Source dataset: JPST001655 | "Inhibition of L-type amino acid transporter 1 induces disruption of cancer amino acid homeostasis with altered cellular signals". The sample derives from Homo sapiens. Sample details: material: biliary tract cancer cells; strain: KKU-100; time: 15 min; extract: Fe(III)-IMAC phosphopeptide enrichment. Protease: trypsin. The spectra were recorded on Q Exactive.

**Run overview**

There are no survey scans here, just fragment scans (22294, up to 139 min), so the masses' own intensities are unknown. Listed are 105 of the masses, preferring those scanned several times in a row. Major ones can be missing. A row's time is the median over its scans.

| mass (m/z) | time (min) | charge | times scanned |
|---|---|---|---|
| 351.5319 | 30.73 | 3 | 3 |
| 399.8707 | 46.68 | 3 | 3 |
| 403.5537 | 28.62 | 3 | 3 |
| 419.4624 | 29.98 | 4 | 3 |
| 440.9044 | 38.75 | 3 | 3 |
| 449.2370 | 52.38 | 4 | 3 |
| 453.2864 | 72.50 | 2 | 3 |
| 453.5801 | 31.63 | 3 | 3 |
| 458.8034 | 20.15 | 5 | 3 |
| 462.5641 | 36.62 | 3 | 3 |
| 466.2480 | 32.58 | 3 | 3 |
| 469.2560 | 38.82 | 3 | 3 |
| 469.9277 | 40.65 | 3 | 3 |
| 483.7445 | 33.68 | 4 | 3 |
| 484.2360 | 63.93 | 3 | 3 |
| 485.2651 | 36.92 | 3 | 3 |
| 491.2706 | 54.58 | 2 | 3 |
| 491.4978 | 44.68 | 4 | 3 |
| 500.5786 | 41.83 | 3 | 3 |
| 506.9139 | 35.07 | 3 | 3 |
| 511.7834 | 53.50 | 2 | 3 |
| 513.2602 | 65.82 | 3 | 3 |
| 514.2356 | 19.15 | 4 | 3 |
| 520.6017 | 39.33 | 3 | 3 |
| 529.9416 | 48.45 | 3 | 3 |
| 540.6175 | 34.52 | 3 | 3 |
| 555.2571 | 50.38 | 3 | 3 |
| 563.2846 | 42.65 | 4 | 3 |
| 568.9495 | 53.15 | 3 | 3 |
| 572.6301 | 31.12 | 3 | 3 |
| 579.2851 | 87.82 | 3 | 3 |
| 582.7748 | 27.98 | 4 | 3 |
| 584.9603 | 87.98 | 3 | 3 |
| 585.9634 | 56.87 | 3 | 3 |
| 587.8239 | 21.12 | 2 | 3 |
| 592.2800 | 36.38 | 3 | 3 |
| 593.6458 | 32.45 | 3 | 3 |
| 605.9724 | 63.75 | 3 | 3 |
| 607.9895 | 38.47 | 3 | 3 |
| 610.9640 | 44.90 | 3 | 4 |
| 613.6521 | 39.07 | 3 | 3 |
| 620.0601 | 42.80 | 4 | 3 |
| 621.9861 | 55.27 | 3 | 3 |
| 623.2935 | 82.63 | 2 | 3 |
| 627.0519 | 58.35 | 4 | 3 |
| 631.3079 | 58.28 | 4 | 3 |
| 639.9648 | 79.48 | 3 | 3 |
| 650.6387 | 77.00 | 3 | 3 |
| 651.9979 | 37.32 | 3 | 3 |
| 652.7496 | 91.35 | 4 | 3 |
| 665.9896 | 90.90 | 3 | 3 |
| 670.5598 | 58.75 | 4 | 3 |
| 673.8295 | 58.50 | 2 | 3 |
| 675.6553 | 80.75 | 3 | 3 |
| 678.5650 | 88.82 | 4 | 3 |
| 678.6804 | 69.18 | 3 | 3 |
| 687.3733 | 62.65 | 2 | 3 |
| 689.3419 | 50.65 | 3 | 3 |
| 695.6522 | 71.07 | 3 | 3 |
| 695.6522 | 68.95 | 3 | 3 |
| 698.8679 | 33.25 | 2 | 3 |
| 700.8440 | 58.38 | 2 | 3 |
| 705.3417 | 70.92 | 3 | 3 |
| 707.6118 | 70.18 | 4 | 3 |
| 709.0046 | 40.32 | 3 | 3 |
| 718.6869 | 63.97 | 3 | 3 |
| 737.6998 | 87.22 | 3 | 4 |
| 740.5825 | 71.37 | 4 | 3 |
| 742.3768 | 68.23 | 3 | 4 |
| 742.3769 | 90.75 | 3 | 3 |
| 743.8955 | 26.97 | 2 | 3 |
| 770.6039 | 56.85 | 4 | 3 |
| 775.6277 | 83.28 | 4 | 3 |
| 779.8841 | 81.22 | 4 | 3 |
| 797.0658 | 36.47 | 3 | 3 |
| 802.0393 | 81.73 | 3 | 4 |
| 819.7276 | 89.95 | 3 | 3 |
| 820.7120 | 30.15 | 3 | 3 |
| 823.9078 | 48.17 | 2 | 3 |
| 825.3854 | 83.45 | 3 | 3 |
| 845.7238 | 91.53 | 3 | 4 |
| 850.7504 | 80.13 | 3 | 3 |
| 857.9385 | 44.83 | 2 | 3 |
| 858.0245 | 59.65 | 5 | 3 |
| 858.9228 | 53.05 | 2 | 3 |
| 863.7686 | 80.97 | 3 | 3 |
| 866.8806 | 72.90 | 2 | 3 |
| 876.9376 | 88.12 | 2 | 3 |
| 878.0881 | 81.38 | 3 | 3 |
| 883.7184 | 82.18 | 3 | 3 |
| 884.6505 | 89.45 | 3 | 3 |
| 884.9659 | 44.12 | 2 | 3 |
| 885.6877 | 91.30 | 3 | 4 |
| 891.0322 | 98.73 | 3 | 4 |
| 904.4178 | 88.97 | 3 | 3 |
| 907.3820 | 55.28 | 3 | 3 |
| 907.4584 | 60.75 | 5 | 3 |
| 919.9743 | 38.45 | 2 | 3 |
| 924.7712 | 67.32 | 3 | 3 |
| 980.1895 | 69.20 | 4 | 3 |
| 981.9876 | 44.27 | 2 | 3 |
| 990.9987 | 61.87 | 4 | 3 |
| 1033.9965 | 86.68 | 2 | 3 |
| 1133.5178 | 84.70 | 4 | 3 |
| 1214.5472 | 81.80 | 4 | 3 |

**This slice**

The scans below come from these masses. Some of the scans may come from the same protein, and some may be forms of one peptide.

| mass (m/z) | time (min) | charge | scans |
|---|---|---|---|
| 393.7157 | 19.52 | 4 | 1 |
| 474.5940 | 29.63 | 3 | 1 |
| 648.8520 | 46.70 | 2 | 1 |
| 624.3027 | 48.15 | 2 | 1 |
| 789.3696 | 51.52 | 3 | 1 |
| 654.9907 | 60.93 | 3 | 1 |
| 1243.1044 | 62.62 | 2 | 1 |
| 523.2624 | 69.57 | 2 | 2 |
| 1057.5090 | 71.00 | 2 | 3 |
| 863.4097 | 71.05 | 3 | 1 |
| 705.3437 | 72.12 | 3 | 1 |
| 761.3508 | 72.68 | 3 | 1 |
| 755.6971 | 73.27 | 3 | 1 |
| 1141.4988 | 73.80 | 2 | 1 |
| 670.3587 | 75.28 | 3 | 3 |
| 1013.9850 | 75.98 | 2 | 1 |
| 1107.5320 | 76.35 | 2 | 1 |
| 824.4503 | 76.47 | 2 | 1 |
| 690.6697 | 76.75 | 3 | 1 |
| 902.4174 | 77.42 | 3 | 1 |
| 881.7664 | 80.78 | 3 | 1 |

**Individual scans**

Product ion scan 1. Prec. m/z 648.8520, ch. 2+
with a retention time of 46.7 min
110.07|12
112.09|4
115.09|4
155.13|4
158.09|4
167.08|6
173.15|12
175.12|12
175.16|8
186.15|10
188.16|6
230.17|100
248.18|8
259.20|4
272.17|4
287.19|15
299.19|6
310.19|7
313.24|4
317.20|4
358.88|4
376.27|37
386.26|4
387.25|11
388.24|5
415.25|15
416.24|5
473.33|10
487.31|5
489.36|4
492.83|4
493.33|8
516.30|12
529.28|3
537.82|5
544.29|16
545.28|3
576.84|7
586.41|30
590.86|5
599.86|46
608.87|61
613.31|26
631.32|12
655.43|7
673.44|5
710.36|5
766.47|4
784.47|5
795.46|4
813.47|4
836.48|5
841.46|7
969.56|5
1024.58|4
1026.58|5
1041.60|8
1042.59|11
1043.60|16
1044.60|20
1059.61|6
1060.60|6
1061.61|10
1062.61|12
Assignment: (tmt)-GQES(ph)PLK(tmt) (prob. 99%)
Protein: Phosphatidylinositide phosphatase SAC2 (INPP5F, Q9Y2H2)
Labelled peaks: 230.17 -> intact tag | 259.20 -> a1 | 287.19 -> b1 | 376.27 -> y1 | 387.25 -> a2 | 415.25 -> b2 | 489.36 -> y2 | 516.30 -> a3 | 544.29 -> b3 | 586.41 -> y3 | 599.86 -> precursor-H3PO4^2 | 613.31 -> b4-H3PO4 | 655.43 -> y4-H3PO4 | 710.36 -> b5-H3PO4 | 784.47 -> y5-H3PO4

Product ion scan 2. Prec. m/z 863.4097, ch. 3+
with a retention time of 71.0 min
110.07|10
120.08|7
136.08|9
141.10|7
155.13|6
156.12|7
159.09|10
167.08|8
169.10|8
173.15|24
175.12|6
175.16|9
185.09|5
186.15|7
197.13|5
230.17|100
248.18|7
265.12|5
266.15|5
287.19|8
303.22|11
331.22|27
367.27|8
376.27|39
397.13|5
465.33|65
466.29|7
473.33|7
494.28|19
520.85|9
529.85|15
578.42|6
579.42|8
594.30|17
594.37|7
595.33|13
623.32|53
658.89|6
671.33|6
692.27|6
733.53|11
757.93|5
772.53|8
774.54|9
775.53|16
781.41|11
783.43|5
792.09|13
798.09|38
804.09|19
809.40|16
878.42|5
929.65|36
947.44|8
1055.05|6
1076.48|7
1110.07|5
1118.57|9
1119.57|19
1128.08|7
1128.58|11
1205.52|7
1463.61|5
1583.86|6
Assignment: (tmt)-TYEWS(ph)S(ph)EEEEPVK(tmt)K(tmt) (prob. 99%)
Protein: Atlastin-1 (ATL1, Q8WXF7)
Labelled peaks: 136.08 -> immonium Y | 159.09 -> immonium W | 197.13 -> int PV | 230.17 -> intact tag | 303.22 -> a1 | 331.22 -> b1 | 367.27 -> y2^2 | 376.27 -> y1 | 465.33 -> y4^2 | 466.29 -> a2 | 494.28 -> b2 | 520.85 -> y5-H2O^2 | 529.85 -> y5^2 | 594.37 -> y6^2 | 623.32 -> b3 | 658.89 -> y7^2 | 733.53 -> y2 | 757.93 -> y9-H3PO4^2 | 781.41 -> a4 | 809.40 -> b4 | 878.42 -> b5-H3PO4 | 929.65 -> y4

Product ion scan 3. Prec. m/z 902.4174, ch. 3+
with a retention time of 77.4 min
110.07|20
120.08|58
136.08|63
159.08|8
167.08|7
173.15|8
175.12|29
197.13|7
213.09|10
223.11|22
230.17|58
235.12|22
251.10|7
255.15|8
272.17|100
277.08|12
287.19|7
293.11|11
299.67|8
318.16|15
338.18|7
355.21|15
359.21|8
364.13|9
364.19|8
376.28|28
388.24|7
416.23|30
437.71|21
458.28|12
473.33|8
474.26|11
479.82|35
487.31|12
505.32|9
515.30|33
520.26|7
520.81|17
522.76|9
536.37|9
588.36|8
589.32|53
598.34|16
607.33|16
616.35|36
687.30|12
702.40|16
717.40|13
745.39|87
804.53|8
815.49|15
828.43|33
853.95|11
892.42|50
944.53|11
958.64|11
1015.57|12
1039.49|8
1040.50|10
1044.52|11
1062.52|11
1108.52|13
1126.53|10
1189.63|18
Assignment: (tmt)-GEVTEM(ox)FSYESSAEILPHT(ph)PR (prob. 99%)
Protein: Isoform 2 of Signal peptide peptidase (HM13, Q8TCT9-2) (or a close relative)
Labelled peaks: 110.07 -> immonium H | 120.08 -> immonium F | 136.08 -> immonium Y | 159.08 -> int SA | 175.12 -> y1 | 223.11 -> int SY-CO | 230.17 -> intact tag | 235.12 -> int PH | 251.10 -> int SY | 255.15 -> y2-NH3 | 272.17 -> y2 | 277.08 -> int EM(ox) | 287.19 -> b1 | 293.11 -> int YE | 355.21 -> y3-H3PO4 | 388.24 -> a2 | 416.23 -> b2 | 487.31 -> a3 | 515.30 -> b3 | 588.36 -> a4 | 589.32 -> y5-H3PO4 | 598.34 -> b4-H2O | 616.35 -> b4 | 687.30 -> y5 | 702.40 -> y6-H3PO4 | 717.40 -> a5 | 745.39 -> b5 | 815.49 -> y7-H3PO4 | 828.43 -> b6-CH4SO | 892.42 -> b6 | 944.53 -> y8-H3PO4 | 1015.57 -> y9-H3PO4 | 1039.49 -> b7 | 1040.50 -> b7 iso1 | 1062.52 -> b8-CH4SO | 1108.52 -> b8-H2O | 1126.53 -> b8 | 1189.63 -> y11-H3PO4

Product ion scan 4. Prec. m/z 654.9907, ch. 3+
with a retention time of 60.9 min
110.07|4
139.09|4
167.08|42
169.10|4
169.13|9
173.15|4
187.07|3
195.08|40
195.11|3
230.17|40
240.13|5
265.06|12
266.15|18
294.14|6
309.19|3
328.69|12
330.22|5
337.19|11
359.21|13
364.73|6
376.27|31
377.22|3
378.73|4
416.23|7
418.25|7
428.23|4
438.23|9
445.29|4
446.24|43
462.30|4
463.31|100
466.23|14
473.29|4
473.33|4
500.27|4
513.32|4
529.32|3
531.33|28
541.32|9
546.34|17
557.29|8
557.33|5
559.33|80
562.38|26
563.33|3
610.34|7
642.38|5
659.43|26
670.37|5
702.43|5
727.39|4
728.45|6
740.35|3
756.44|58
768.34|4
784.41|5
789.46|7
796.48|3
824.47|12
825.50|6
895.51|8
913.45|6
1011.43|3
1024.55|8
Assignment: (tmt)-SNS(ph)GLGGEVSGVM(ox)SK(tmt) (prob. 85%); else (tmt)-S(ph)NSGLGGEVSGVM(ox)SK(tmt) (prob. 10%)
Protein: LIM domain-containing protein 1 (LIMD1, Q9UGP4)
Labelled peaks (best match): 230.17 -> intact tag | 376.27 -> y1 | 445.29 -> y2-H2O | 463.31 -> y2 | 500.27 -> b3-H3PO4 | 546.34 -> y3-CH4SO | 557.29 -> b4-H3PO4 | 610.34 -> y3 | 670.37 -> b5-H3PO4 | 702.43 -> y5-CH4SO | 727.39 -> b6-H3PO4 | 740.35 -> a5 | 768.34 -> b5 | 784.41 -> b7-H3PO4 | 789.46 -> y6-CH4SO | 913.45 -> b8-H3PO4 | 1011.43 -> b8

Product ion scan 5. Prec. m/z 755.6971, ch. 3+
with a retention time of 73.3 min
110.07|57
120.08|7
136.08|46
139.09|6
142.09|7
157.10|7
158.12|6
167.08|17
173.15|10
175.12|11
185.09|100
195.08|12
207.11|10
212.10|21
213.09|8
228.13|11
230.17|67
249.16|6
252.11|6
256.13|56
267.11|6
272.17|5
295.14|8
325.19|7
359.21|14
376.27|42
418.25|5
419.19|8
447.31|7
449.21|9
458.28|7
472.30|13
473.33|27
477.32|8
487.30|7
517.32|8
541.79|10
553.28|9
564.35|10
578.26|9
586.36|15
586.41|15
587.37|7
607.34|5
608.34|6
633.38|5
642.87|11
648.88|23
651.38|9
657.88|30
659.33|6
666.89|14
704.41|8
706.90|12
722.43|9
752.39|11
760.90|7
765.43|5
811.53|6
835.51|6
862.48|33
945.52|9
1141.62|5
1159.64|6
Assignment: (ac)-AAAYLDPNLNHT(ph)PNSSTK(tmt) (prob. 99%)
Protein: Focal adhesion kinase 1 (PTK2, Q05397)
Labelled peaks: 110.07 -> immonium H | 136.08 -> immonium Y | 157.10 -> a2 | 167.08 -> b2-H2O | 185.09 -> b2 | 212.10 -> int PN | 213.09 -> int DP | 228.13 -> a3 | 230.17 -> intact tag | 252.11 -> int NH | 256.13 -> b3 | 325.19 -> int PNL | 376.27 -> y1 | 419.19 -> b4 | 477.32 -> y2 | 541.79 -> y8-H3PO4^2 | 564.35 -> y3 | 633.38 -> y4-H2O | 651.38 -> y4 | 760.90 -> y12-H3PO4^2 | 765.43 -> y5 | 862.48 -> y6 | 945.52 -> y7-H3PO4

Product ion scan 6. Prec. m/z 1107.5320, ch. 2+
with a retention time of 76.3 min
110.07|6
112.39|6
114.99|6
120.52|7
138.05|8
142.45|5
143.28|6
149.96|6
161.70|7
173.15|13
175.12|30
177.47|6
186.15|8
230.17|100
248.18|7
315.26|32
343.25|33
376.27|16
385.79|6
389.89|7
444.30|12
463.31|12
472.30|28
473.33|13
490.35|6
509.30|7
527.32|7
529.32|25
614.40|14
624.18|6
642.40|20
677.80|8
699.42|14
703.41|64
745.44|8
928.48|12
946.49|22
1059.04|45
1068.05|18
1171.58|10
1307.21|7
Assignment: (tmt)-LEGLGS(ph)SEADQDGLASTVR (prob. 45%); else (tmt)-LEGLGSS(ph)EADQDGLASTVR (prob. 45%)
Protein: Cytoskeleton-associated protein 4 (CKAP4, Q07065)
Labelled peaks (best match): 175.12 -> y1 | 230.17 -> intact tag | 315.26 -> a1 | 343.25 -> b1 | 444.30 -> a2 | 472.30 -> b2 | 529.32 -> b3 | 614.40 -> a4 | 642.40 -> b4 | 699.42 -> b5 | 703.41 -> y7 | 928.48 -> y9-H2O | 946.49 -> y9

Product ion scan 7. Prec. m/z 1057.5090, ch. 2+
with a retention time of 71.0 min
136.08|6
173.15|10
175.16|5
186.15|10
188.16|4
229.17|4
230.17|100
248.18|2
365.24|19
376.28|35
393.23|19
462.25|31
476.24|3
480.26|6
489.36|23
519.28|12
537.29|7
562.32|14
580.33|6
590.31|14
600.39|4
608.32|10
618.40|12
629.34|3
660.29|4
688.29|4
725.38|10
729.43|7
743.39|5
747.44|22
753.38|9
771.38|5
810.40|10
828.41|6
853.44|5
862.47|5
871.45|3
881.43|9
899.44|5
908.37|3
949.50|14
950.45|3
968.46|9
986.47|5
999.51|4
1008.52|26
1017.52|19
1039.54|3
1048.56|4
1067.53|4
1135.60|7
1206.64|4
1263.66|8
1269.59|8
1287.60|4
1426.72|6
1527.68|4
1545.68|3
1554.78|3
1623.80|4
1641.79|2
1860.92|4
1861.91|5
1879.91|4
Assignment: (tmt)-YS(ph)GAYGASVSDEELK(tmt) (prob. 99%)
Protein: MICOS complex subunit MIC19 (CHCHD3, Q9NX63)
Labelled peaks: 136.08 -> immonium Y | 230.17 -> intact tag | 365.24 -> a1 | 376.28 -> y1 | 393.23 -> b1 | 462.25 -> b2-H3PO4 | 489.36 -> y2 | 519.28 -> b3-H3PO4 | 590.31 -> b4-H3PO4 | 600.39 -> y3-H2O | 618.40 -> y3 | 660.29 -> a4 | 688.29 -> b4 | 729.43 -> y4-H2O | 747.44 -> y4 | 753.38 -> b5-H3PO4 | 810.40 -> b6-H3PO4 | 862.47 -> y5 | 881.43 -> b7-H3PO4 | 908.37 -> b6 | 949.50 -> y6 | 968.46 -> b8-H3PO4 | 1008.52 -> precursor-H3PO4^2 | 1048.56 -> y7 | 1067.53 -> b9-H3PO4 | 1135.60 -> y8 | 1206.64 -> y9 | 1263.66 -> y10 | 1269.59 -> b11-H3PO4 | 1426.72 -> y11 | 1527.68 -> b13-H3PO4 | 1554.78 -> y13 | 1623.80 -> y14-H3PO4

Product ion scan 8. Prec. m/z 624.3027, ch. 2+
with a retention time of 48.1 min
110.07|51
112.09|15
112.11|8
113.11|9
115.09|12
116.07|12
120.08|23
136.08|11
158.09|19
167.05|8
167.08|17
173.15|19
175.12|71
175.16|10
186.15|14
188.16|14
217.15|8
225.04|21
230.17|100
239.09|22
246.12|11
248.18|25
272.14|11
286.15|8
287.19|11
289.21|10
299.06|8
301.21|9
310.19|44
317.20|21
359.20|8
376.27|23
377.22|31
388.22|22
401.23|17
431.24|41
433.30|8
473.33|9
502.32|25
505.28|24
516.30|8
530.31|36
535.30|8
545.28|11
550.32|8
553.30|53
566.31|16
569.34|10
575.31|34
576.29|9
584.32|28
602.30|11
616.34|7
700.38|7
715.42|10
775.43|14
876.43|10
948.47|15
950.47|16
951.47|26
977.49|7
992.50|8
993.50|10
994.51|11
Assignment: (tmt)-SNVTS(ph)FQR (prob. 80%); else (tmt)-SNVT(ph)SFQR (prob. 20%)
Protein: Elongator complex protein 4 (ELP4, Q96EB1)
Labelled peaks (best match): 112.09 -> immonium R-NH3 | 120.08 -> immonium F | 158.09 -> y1-NH3 | 175.12 -> y1 | 230.17 -> intact tag | 286.15 -> y2-NH3 | 289.21 -> a1 | 317.20 -> b1 | 431.24 -> b2 | 502.32 -> a3 | 530.31 -> b3 | 575.31 -> precursor-H3PO4^2 | 700.38 -> b5-H3PO4

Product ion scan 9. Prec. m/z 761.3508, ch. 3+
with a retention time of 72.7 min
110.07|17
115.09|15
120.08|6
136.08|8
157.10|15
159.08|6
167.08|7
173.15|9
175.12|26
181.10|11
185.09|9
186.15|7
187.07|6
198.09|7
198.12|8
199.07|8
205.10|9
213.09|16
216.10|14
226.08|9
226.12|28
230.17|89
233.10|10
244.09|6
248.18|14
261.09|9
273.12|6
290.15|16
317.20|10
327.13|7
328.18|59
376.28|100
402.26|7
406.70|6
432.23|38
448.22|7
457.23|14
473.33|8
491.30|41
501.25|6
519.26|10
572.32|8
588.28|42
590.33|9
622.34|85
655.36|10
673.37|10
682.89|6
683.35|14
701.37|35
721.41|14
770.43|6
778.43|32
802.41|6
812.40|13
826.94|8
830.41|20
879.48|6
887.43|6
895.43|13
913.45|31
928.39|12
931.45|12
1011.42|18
Assignment: (tmt)-SDSS(ph)LETMENTGVMDK(tmt) (prob. 95%)
Protein: Phosphatidylinositide phosphatase SAC2 (INPP5F, Q9Y2H2)
Labelled peaks: 157.10 -> int GV | 159.08 -> int TG | 198.09 -> int NT-H2O | 205.10 -> int TM-CO | 216.10 -> int NT | 226.08 -> int EN-H2O | 230.17 -> intact tag | 233.10 -> int TM | 244.09 -> int EN | 261.09 -> int ME | 273.12 -> int NTG | 317.20 -> b1 | 376.28 -> y1 | 432.23 -> b2 | 491.30 -> y2 | 501.25 -> b3-H2O | 519.26 -> b3 | 588.28 -> b4-H3PO4 | 622.34 -> y3 | 701.37 -> b5-H3PO4 | 721.41 -> y4 | 778.43 -> y5 | 830.41 -> b6-H3PO4 | 879.48 -> y6 | 928.39 -> b6 | 931.45 -> b7-H3PO4 | 1011.42 -> b7-H2O

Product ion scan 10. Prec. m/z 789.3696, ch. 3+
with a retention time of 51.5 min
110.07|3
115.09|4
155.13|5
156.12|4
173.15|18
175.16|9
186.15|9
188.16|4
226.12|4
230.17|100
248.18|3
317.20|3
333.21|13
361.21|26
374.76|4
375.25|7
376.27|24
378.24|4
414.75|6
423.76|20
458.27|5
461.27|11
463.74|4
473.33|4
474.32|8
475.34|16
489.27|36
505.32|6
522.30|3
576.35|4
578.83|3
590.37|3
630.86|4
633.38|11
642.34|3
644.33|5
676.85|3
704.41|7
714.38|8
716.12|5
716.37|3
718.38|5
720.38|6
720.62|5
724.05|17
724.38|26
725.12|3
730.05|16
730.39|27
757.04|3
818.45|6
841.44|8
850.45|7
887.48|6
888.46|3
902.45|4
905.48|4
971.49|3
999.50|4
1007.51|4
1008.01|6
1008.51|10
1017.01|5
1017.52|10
Assignment: (tmt)-MQPQSSGS(ph)LRS(ph)NAGAEK(tmt) (prob. 35%); else (tmt)-MQPQS(ph)SGSLRS(ph)NAGAEK(tmt) (prob. 25%); else (tmt)-MQPQSS(ph)GSLRS(ph)NAGAEK(tmt) (prob. 25%)
Protein: Bridge-like lipid transfer protein family member 1 (BLTP1, Q2LD37)
Labelled peaks (best match): 230.17 -> intact tag | 333.21 -> a1 | 361.21 -> b1 | 376.27 -> y1 | 461.27 -> a2 | 489.27 -> b2 | 505.32 -> y2 | 522.30 -> y8-H3PO4^2 | 576.35 -> y3 | 578.83 -> y9-H3PO4^2 | 633.38 -> y4 | 642.34 -> b10-H3PO4^2 | 704.41 -> y5 | 714.38 -> b4 | 818.45 -> y6 | 887.48 -> y7-H3PO4

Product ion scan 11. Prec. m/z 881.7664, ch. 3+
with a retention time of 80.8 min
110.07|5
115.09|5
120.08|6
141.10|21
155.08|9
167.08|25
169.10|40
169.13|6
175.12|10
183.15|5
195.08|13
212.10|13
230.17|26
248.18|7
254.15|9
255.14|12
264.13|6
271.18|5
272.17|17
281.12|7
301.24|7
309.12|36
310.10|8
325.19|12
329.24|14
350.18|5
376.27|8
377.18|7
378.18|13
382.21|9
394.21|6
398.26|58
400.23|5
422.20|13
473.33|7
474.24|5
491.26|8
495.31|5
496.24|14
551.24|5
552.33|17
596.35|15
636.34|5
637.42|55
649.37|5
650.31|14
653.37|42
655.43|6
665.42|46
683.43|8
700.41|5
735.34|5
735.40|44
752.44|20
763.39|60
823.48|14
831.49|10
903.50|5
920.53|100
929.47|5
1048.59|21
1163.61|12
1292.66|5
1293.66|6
Assignment: (tmt)-VS(ph)PGLPS(ph)PNLEN(deam)GAPAVGPVQPR (prob. 90%)
Protein: LIM domain-containing protein 1 (LIMD1, Q9UGP4)
Labelled peaks: 141.10 -> int AP-CO | 155.08 -> int PG | 169.10 -> int AP | 175.12 -> y1 | 212.10 -> int PN | 230.17 -> intact tag | 254.15 -> int VGP | 255.14 -> y2-NH3 | 272.17 -> y2 | 301.24 -> a1 | 325.19 -> int PNL | 329.24 -> b1 | 382.21 -> int GPVQ | 398.26 -> b2-H3PO4 | 400.23 -> y3 | 495.31 -> b3-H3PO4 | 496.24 -> b2 | 552.33 -> b4-H3PO4 | 596.35 -> y5 | 636.34 -> y6-NH3 | 650.31 -> b4 | 653.37 -> y6 | 665.42 -> b5-H3PO4 | 735.40 -> a5 | 752.44 -> y7 | 763.39 -> b5 | 823.48 -> y8 | 903.50 -> y9-NH3 | 920.53 -> y9 | 929.47 -> b7-H3PO4 | 1048.59 -> y11 | 1163.61 -> y12 | 1292.66 -> y13 | 1293.66 -> y13 iso1

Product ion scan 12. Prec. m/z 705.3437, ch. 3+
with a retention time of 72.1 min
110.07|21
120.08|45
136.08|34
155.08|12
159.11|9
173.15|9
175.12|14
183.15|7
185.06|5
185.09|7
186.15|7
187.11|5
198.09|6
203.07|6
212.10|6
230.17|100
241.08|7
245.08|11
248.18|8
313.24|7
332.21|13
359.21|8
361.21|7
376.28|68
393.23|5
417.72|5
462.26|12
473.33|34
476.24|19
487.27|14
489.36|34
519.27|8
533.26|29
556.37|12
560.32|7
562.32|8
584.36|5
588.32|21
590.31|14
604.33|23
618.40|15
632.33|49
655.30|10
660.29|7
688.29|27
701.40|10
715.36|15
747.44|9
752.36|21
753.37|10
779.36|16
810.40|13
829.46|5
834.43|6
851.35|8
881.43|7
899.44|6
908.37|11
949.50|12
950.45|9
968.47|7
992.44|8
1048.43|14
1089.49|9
Same neutral mass as scan 7, at another charge. The peaks in common include that scan's b1, b4, b6, y1, y2, y3, y4 and y6.
Assignment: (tmt)-YS(ph)GAYGASVSDEELK(tmt) (prob. 99%)
Protein: MICOS complex subunit MIC19 (CHCHD3, Q9NX63)
Labelled peaks: 136.08 -> immonium Y | 230.17 -> intact tag | 376.28 -> y1 | 393.23 -> b1 | 462.26 -> b2-H3PO4 | 489.36 -> y2 | 519.27 -> b3-H3PO4 | 590.31 -> b4-H3PO4 | 618.40 -> y3 | 660.29 -> a4 | 688.29 -> b4 | 747.44 -> y4 | 753.37 -> b5-H3PO4 | 810.40 -> b6-H3PO4 | 851.35 -> b5 | 881.43 -> b7-H3PO4 | 908.37 -> b6 | 949.50 -> y6 | 968.47 -> b8-H3PO4 | 1048.43 -> b8-H2O

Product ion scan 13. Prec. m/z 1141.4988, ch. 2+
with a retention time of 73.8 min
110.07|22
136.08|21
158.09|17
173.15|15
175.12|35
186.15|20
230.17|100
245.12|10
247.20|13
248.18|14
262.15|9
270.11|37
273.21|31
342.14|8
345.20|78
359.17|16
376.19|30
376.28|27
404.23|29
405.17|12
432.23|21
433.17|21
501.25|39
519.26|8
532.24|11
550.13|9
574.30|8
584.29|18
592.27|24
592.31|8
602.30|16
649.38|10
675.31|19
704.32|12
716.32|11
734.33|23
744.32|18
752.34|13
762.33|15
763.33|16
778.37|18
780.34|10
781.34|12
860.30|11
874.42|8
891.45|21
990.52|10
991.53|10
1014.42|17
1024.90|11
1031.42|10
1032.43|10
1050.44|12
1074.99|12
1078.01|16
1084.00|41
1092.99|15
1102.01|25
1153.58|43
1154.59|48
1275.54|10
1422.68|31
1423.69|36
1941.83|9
Assignment: (tmt)-DSST(ph)C(cam)PGDYVLSVSENSR (prob. 90%); else (tmt)-DSS(ph)TC(cam)PGDYVLSVSENSR (prob. 5%)
Protein: Crk-like protein (CRKL, P46109)
Labelled peaks (best match): 136.08 -> immonium Y | 158.09 -> y1-NH3 | 175.12 -> y1 | 230.17 -> intact tag | 245.12 -> y2-NH3 | 262.15 -> y2 | 270.11 -> int PGD | 345.20 -> b1 | 359.17 -> y3-NH3 | 376.19 -> y3 | 404.23 -> a2 | 432.23 -> b2 | 433.17 -> int PGDY | 501.25 -> b3-H2O | 519.26 -> b3 | 532.24 -> int PGDYV | 592.27 -> y5 | 602.30 -> b4-H3PO4 | 762.33 -> b5-H3PO4 | 778.37 -> y7 | 860.30 -> b5 | 874.42 -> y8-NH3 | 891.45 -> y8 | 990.52 -> y9 | 991.53 -> y9 iso1 | 1031.42 -> b8-H3PO4 | 1032.43 -> b8-H3PO4 iso1 | 1153.58 -> y10 | 1154.59 -> y10 iso1 | 1422.68 -> y13 | 1423.69 -> y13 iso1

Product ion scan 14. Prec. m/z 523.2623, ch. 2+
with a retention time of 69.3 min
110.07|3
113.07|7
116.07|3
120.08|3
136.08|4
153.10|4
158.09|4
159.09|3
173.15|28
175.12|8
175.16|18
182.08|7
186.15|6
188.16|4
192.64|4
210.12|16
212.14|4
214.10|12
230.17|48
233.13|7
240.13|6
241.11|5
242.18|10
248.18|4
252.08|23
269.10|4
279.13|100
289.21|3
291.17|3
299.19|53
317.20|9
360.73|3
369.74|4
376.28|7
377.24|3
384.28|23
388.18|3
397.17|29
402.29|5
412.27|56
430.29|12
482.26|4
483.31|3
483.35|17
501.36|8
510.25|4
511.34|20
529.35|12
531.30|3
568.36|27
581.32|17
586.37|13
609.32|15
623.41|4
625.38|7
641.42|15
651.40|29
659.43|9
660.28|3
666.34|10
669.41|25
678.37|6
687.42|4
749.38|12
Assignment: (tmt)-S(ph)LVGTPY (prob. 99%)
Protein: Serine/threonine-protein kinase PAK 6 (PAK6, Q9NQU5) (or a close relative)
Labelled peaks: 136.08 -> immonium Y | 182.08 -> y1 | 230.17 -> intact tag | 279.13 -> y2 | 397.17 -> b1 | 412.27 -> b2-H3PO4 | 482.26 -> a2 | 510.25 -> b2 | 511.34 -> b3-H3PO4 | 568.36 -> b4-H3PO4 | 581.32 -> a3 | 609.32 -> b3 | 666.34 -> b4 | 669.41 -> b5-H3PO4 | 749.38 -> b5-H2O

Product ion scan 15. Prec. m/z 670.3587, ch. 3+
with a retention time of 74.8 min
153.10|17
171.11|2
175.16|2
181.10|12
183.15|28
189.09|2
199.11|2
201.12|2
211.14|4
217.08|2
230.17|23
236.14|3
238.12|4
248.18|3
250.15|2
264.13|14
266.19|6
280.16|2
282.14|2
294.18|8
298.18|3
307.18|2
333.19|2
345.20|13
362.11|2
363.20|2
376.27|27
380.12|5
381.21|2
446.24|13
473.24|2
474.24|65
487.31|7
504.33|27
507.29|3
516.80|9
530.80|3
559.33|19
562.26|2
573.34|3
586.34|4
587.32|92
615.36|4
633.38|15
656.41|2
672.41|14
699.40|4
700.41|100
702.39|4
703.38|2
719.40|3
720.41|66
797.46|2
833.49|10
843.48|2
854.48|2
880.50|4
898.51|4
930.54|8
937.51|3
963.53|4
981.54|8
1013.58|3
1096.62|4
Assignment: (tmt)-DEILPTT(ph)PISEQK(tmt) (prob. 99%)
Protein: Small ribosomal subunit protein uS3 (RPS3, P23396)
Labelled peaks: 171.11 -> int PT-CO | 181.10 -> int PT-H2O | 183.15 -> int LP-CO | 189.09 -> int SE-CO | 199.11 -> int PT | 201.12 -> int IS | 211.14 -> int LP | 217.08 -> int SE | 230.17 -> intact tag | 280.16 -> int PIS-H2O | 298.18 -> int PIS | 345.20 -> b1 | 362.11 -> int PTT(ph)-H2O | 376.27 -> y1 | 380.12 -> int PTT(ph) | 446.24 -> a2 | 474.24 -> b2 | 487.31 -> y2-NH3 | 504.33 -> y2 | 507.29 -> y7-H3PO4^2 | 559.33 -> a3 | 587.32 -> b3 | 615.36 -> y3-H2O | 633.38 -> y3 | 672.41 -> a4 | 700.41 -> b4 | 702.39 -> y4-H2O | 703.38 -> y4-NH3 | 720.41 -> y4 | 797.46 -> b5 | 833.49 -> y5 | 880.50 -> b6-H2O | 898.51 -> b6 | 930.54 -> y6 | 981.54 -> b7-H3PO4 | 1013.58 -> y7-H3PO4

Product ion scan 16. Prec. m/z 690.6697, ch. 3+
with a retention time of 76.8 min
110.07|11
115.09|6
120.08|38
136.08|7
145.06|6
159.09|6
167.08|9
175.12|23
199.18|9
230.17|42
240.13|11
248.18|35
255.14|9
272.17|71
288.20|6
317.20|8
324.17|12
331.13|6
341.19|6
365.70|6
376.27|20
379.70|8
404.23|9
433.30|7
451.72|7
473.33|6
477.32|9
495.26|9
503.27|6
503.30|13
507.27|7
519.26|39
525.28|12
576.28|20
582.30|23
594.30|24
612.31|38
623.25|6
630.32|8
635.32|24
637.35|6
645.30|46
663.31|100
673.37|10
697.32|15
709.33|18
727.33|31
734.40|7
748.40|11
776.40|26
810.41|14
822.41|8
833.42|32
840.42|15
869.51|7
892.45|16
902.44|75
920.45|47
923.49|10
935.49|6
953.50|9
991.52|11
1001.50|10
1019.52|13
Assignment: (tmt)-SSDGSLGSVLLDSPSS(ph)PR (prob. 95%)
Protein: LIM domain-containing protein 1 (LIMD1, Q9UGP4)
Labelled peaks: 145.06 -> int GS | 175.12 -> y1 | 230.17 -> intact tag | 255.14 -> y2-NH3 | 272.17 -> y2 | 317.20 -> b1 | 341.19 -> y3-H3PO4 | 404.23 -> b2 | 519.26 -> b3 | 525.28 -> y5-H3PO4 | 576.28 -> b4 | 612.31 -> y6-H3PO4 | 623.25 -> y5 | 635.32 -> a5 | 645.30 -> b5-H2O | 663.31 -> b5 | 727.33 -> y7-H3PO4 | 748.40 -> a6 | 776.40 -> b6 | 833.42 -> b7 | 840.42 -> y8-H3PO4 | 892.45 -> a8 | 902.44 -> b8-H2O | 920.45 -> b8 | 953.50 -> y9-H3PO4 | 991.52 -> a9 | 1001.50 -> b9-H2O | 1019.52 -> b9

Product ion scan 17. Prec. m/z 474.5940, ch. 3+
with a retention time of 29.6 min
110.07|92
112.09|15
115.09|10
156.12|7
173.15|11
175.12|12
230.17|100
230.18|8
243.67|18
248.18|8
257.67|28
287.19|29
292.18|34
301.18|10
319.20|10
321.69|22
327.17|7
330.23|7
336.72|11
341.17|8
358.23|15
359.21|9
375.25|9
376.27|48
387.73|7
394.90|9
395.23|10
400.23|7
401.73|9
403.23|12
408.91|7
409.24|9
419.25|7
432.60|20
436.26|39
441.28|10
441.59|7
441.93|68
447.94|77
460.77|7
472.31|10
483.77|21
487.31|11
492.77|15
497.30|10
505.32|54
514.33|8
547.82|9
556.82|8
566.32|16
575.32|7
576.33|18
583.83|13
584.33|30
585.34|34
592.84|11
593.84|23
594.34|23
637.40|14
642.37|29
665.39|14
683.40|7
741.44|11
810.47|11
Assignment: (tmt)-QRS(ph)VHEK(tmt) (prob. 99%)
Protein: Death domain-associated protein 6 (DAXX, Q9UER7)
Labelled peaks: 110.07 -> immonium H | 112.09 -> immonium R-NH3 | 230.17 -> intact tag | 257.67 -> b2^2 | 292.18 -> b3-H3PO4^2 | 321.69 -> y3^2 | 330.23 -> a1 | 341.17 -> b3^2 | 358.23 -> b1 | 376.27 -> y1 | 441.93 -> precursor-H3PO4^3 | 487.31 -> y2-H2O | 497.30 -> b2-NH3 | 505.32 -> y2 | 514.33 -> b2 | 642.37 -> y3 | 741.44 -> y4 | 810.47 -> y5-H3PO4

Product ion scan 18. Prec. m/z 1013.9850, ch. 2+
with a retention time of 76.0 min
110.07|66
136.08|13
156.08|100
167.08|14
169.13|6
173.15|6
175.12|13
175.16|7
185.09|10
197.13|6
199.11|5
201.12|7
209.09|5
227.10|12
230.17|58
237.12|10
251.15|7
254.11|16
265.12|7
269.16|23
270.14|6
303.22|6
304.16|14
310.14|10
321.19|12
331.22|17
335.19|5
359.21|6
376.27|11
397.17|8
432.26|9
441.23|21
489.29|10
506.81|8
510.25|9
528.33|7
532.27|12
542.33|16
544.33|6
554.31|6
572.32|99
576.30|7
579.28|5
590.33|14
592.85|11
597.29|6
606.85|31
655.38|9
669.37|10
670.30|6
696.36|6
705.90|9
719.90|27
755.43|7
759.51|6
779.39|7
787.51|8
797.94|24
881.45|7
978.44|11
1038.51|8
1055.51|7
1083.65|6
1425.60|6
Assignment: (tmt)-TTGT(ph)PPDSSLVTYELH (prob. 85%)
Protein: Dynactin subunit 2 (DCTN2, Q13561)
Labelled peaks: 110.07 -> immonium H | 136.08 -> immonium Y | 156.08 -> y1 | 230.17 -> intact tag | 251.15 -> y2-H2O | 269.16 -> y2 | 303.22 -> a1 | 310.14 -> int PPD | 331.22 -> b1 | 397.17 -> int PPDS | 432.26 -> b2 | 489.29 -> b3 | 572.32 -> b4-H3PO4 | 597.29 -> int PPDSSL | 669.37 -> b5-H3PO4 | 670.30 -> b4 | 881.45 -> b7-H3PO4 | 1055.51 -> b9-H3PO4

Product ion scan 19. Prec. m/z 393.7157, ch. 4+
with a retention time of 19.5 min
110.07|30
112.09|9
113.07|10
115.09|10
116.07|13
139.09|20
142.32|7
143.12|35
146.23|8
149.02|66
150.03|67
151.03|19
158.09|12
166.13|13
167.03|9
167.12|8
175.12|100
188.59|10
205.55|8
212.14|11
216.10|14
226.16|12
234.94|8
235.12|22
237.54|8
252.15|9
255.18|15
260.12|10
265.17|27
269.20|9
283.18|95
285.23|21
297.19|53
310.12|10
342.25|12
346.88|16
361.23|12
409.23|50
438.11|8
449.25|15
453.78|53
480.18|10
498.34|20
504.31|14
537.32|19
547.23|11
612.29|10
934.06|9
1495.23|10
Assignment: no reliable match

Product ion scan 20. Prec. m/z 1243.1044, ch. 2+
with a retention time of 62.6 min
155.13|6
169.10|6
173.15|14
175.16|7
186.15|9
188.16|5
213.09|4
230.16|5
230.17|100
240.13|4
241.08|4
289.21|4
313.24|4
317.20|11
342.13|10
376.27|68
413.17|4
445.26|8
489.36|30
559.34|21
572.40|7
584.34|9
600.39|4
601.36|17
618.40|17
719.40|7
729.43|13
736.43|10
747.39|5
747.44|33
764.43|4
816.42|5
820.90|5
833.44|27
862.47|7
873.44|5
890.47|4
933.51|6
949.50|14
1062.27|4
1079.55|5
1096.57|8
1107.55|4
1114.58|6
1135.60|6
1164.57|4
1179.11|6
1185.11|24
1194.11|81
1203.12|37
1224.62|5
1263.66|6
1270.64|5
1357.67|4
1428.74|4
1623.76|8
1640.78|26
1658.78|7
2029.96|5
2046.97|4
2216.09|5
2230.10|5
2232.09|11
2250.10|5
Relative to scan 12, this peptide measures about 371.18 Da heavier. The peaks in common include scan 12's y1, y2, y3, y4 and y6. Moved by the same mass: that scan's b1 to 764.43 (b4 here).
Assignment: (tmt)-SQRYS(ph)GAYGASVSDEELK(tmt) (prob. 99%)
Protein: MICOS complex subunit MIC19 (CHCHD3, Q9NX63)
Labelled peaks: 230.17 -> intact tag | 289.21 -> a1 | 317.20 -> b1 | 376.27 -> y1 | 445.26 -> b2 | 489.36 -> y2 | 584.34 -> b3-NH3 | 600.39 -> y3-H2O | 601.36 -> b3 | 618.40 -> y3 | 729.43 -> y4-H2O | 736.43 -> a4 | 747.44 -> y4 | 764.43 -> b4 | 820.90 -> b14-H3PO4^2 | 833.44 -> b5-H3PO4 | 862.47 -> y5 | 890.47 -> b6-H3PO4 | 949.50 -> y6 | 1135.60 -> y8 | 1194.11 -> precursor-H3PO4^2 | 1263.66 -> y10 | 1640.78 -> b14-H3PO4

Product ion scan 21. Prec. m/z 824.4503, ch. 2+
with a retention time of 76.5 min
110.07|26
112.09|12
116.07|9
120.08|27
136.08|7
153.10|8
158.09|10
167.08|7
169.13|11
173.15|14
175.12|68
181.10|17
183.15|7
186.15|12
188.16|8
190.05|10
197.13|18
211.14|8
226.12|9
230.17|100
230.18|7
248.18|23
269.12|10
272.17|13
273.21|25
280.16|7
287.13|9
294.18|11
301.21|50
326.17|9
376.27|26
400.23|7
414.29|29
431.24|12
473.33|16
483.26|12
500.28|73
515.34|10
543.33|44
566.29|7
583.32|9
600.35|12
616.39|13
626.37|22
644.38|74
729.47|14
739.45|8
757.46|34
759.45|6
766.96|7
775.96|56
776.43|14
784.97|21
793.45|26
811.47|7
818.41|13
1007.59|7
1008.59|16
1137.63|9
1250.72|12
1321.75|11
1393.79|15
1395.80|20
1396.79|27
Assignment: (tmt)-ALETIPIT(ph)PVER (prob. 99%)
Protein: Bridge-like lipid transfer protein family member 1 (BLTP1, Q2LD37)
Labelled peaks: 112.09 -> immonium R-NH3 | 158.09 -> y1-NH3 | 169.13 -> int PV-CO | 175.12 -> y1 | 183.15 -> int IP-CO | 197.13 -> int PV | 211.14 -> int IP | 230.17 -> intact tag | 273.21 -> a1 | 287.13 -> y2-NH3 | 301.21 -> b1 | 326.17 -> int PVE | 414.29 -> b2 | 483.26 -> y4-NH3 | 500.28 -> y4 | 515.34 -> a3 | 543.33 -> b3 | 583.32 -> y5-H3PO4 | 616.39 -> a4 | 626.37 -> b4-H2O | 644.38 -> b4 | 729.47 -> a5 | 739.45 -> b5-H2O | 757.46 -> b5 | 793.45 -> y7-H3PO4 | 1007.59 -> y9-H3PO4

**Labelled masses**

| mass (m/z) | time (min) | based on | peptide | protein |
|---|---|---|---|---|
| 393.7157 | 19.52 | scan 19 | unassigned | - |
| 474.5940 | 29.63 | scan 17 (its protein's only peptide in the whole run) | (tmt)-QRS(ph)VHEK(tmt) | DAXX (rests on one peptide) |
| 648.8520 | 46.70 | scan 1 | (tmt)-GQES(ph)PLK(tmt) | INPP5F |
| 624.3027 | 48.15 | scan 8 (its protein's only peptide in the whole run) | (tmt)-SNVTS(ph)FQR (site uncertain) | ELP4 (rests on one peptide) |
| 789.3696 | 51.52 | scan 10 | (tmt)-MQPQSSGS(ph)LRS(ph)NAGAEK(tmt) (site uncertain) | BLTP1 |
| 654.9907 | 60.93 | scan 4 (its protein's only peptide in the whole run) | (tmt)-SNS(ph)GLGGEVSGVM(ox)SK(tmt) (site uncertain) | LIMD1 (rests on one peptide) |
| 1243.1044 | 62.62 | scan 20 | (tmt)-SQRYS(ph)GAYGASVSDEELK(tmt) | CHCHD3 |
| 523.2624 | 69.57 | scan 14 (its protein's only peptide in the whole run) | (tmt)-S(ph)LVGTPY | PAK6 (or a close relative) (rests on one peptide) |
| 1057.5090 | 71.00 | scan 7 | (tmt)-YS(ph)GAYGASVSDEELK(tmt) | CHCHD3 |
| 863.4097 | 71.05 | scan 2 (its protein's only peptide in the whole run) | (tmt)-TYEWS(ph)S(ph)EEEEPVK(tmt)K(tmt) | ATL1 (rests on one peptide) |
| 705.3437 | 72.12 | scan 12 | (tmt)-YS(ph)GAYGASVSDEELK(tmt) | CHCHD3 |
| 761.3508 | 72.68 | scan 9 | (tmt)-SDSS(ph)LETMENTGVMDK(tmt) | INPP5F |
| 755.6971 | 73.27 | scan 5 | (ac)-AAAYLDPNLNHT(ph)PNSSTK(tmt) | PTK2 |
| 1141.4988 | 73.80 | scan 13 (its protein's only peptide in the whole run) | (tmt)-DSST(ph)C(cam)PGDYVLSVSENSR (site uncertain) | CRKL (rests on one peptide) |
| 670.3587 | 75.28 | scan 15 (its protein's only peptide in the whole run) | (tmt)-DEILPTT(ph)PISEQK(tmt) | RPS3 (rests on one peptide) |
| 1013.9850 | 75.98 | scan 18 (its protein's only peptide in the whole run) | (tmt)-TTGT(ph)PPDSSLVTYELH | DCTN2 (rests on one peptide) |
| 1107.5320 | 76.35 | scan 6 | (tmt)-LEGLGS(ph)SEADQDGLASTVR (site uncertain) | CKAP4 |
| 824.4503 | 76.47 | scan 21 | (tmt)-ALETIPIT(ph)PVER | BLTP1 |
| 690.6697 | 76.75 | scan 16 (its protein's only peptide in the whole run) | (tmt)-SSDGSLGSVLLDSPSS(ph)PR | LIMD1 (rests on one peptide) |
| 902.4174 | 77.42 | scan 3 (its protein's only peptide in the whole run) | (tmt)-GEVTEM(ox)FSYESSAEILPHT(ph)PR | HM13 (or a close relative) (rests on one peptide) |
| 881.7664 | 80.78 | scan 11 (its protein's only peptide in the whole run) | (tmt)-VS(ph)PGLPS(ph)PNLEN(deam)GAPAVGPVQPR | LIMD1 (rests on one peptide) |

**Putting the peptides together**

- Scans 1 and 9: 2 peptides of Phosphatidylinositide phosphatase SAC2 (INPP5F, Q9Y2H2). These scans cover residues 827-842 and 932-938 of its 1132 residues.
- Scans 4, 11 and 16: 3 peptides of LIM domain-containing protein 1 (LIMD1, Q9UGP4). These scans cover residues 271-293, 314-328 and 409-426 of its 676 residues.
- Scans 7, 12 and 20: 2 peptides of MICOS complex subunit MIC19 (CHCHD3, Q9NX63). These scans cover residues 46-63 of its 227 residues.
- Scans 10 and 21: 2 peptides of Bridge-like lipid transfer protein family member 1 (BLTP1, Q2LD37). These scans cover residues 1798-1814 and 3989-4000 of its 5005 residues.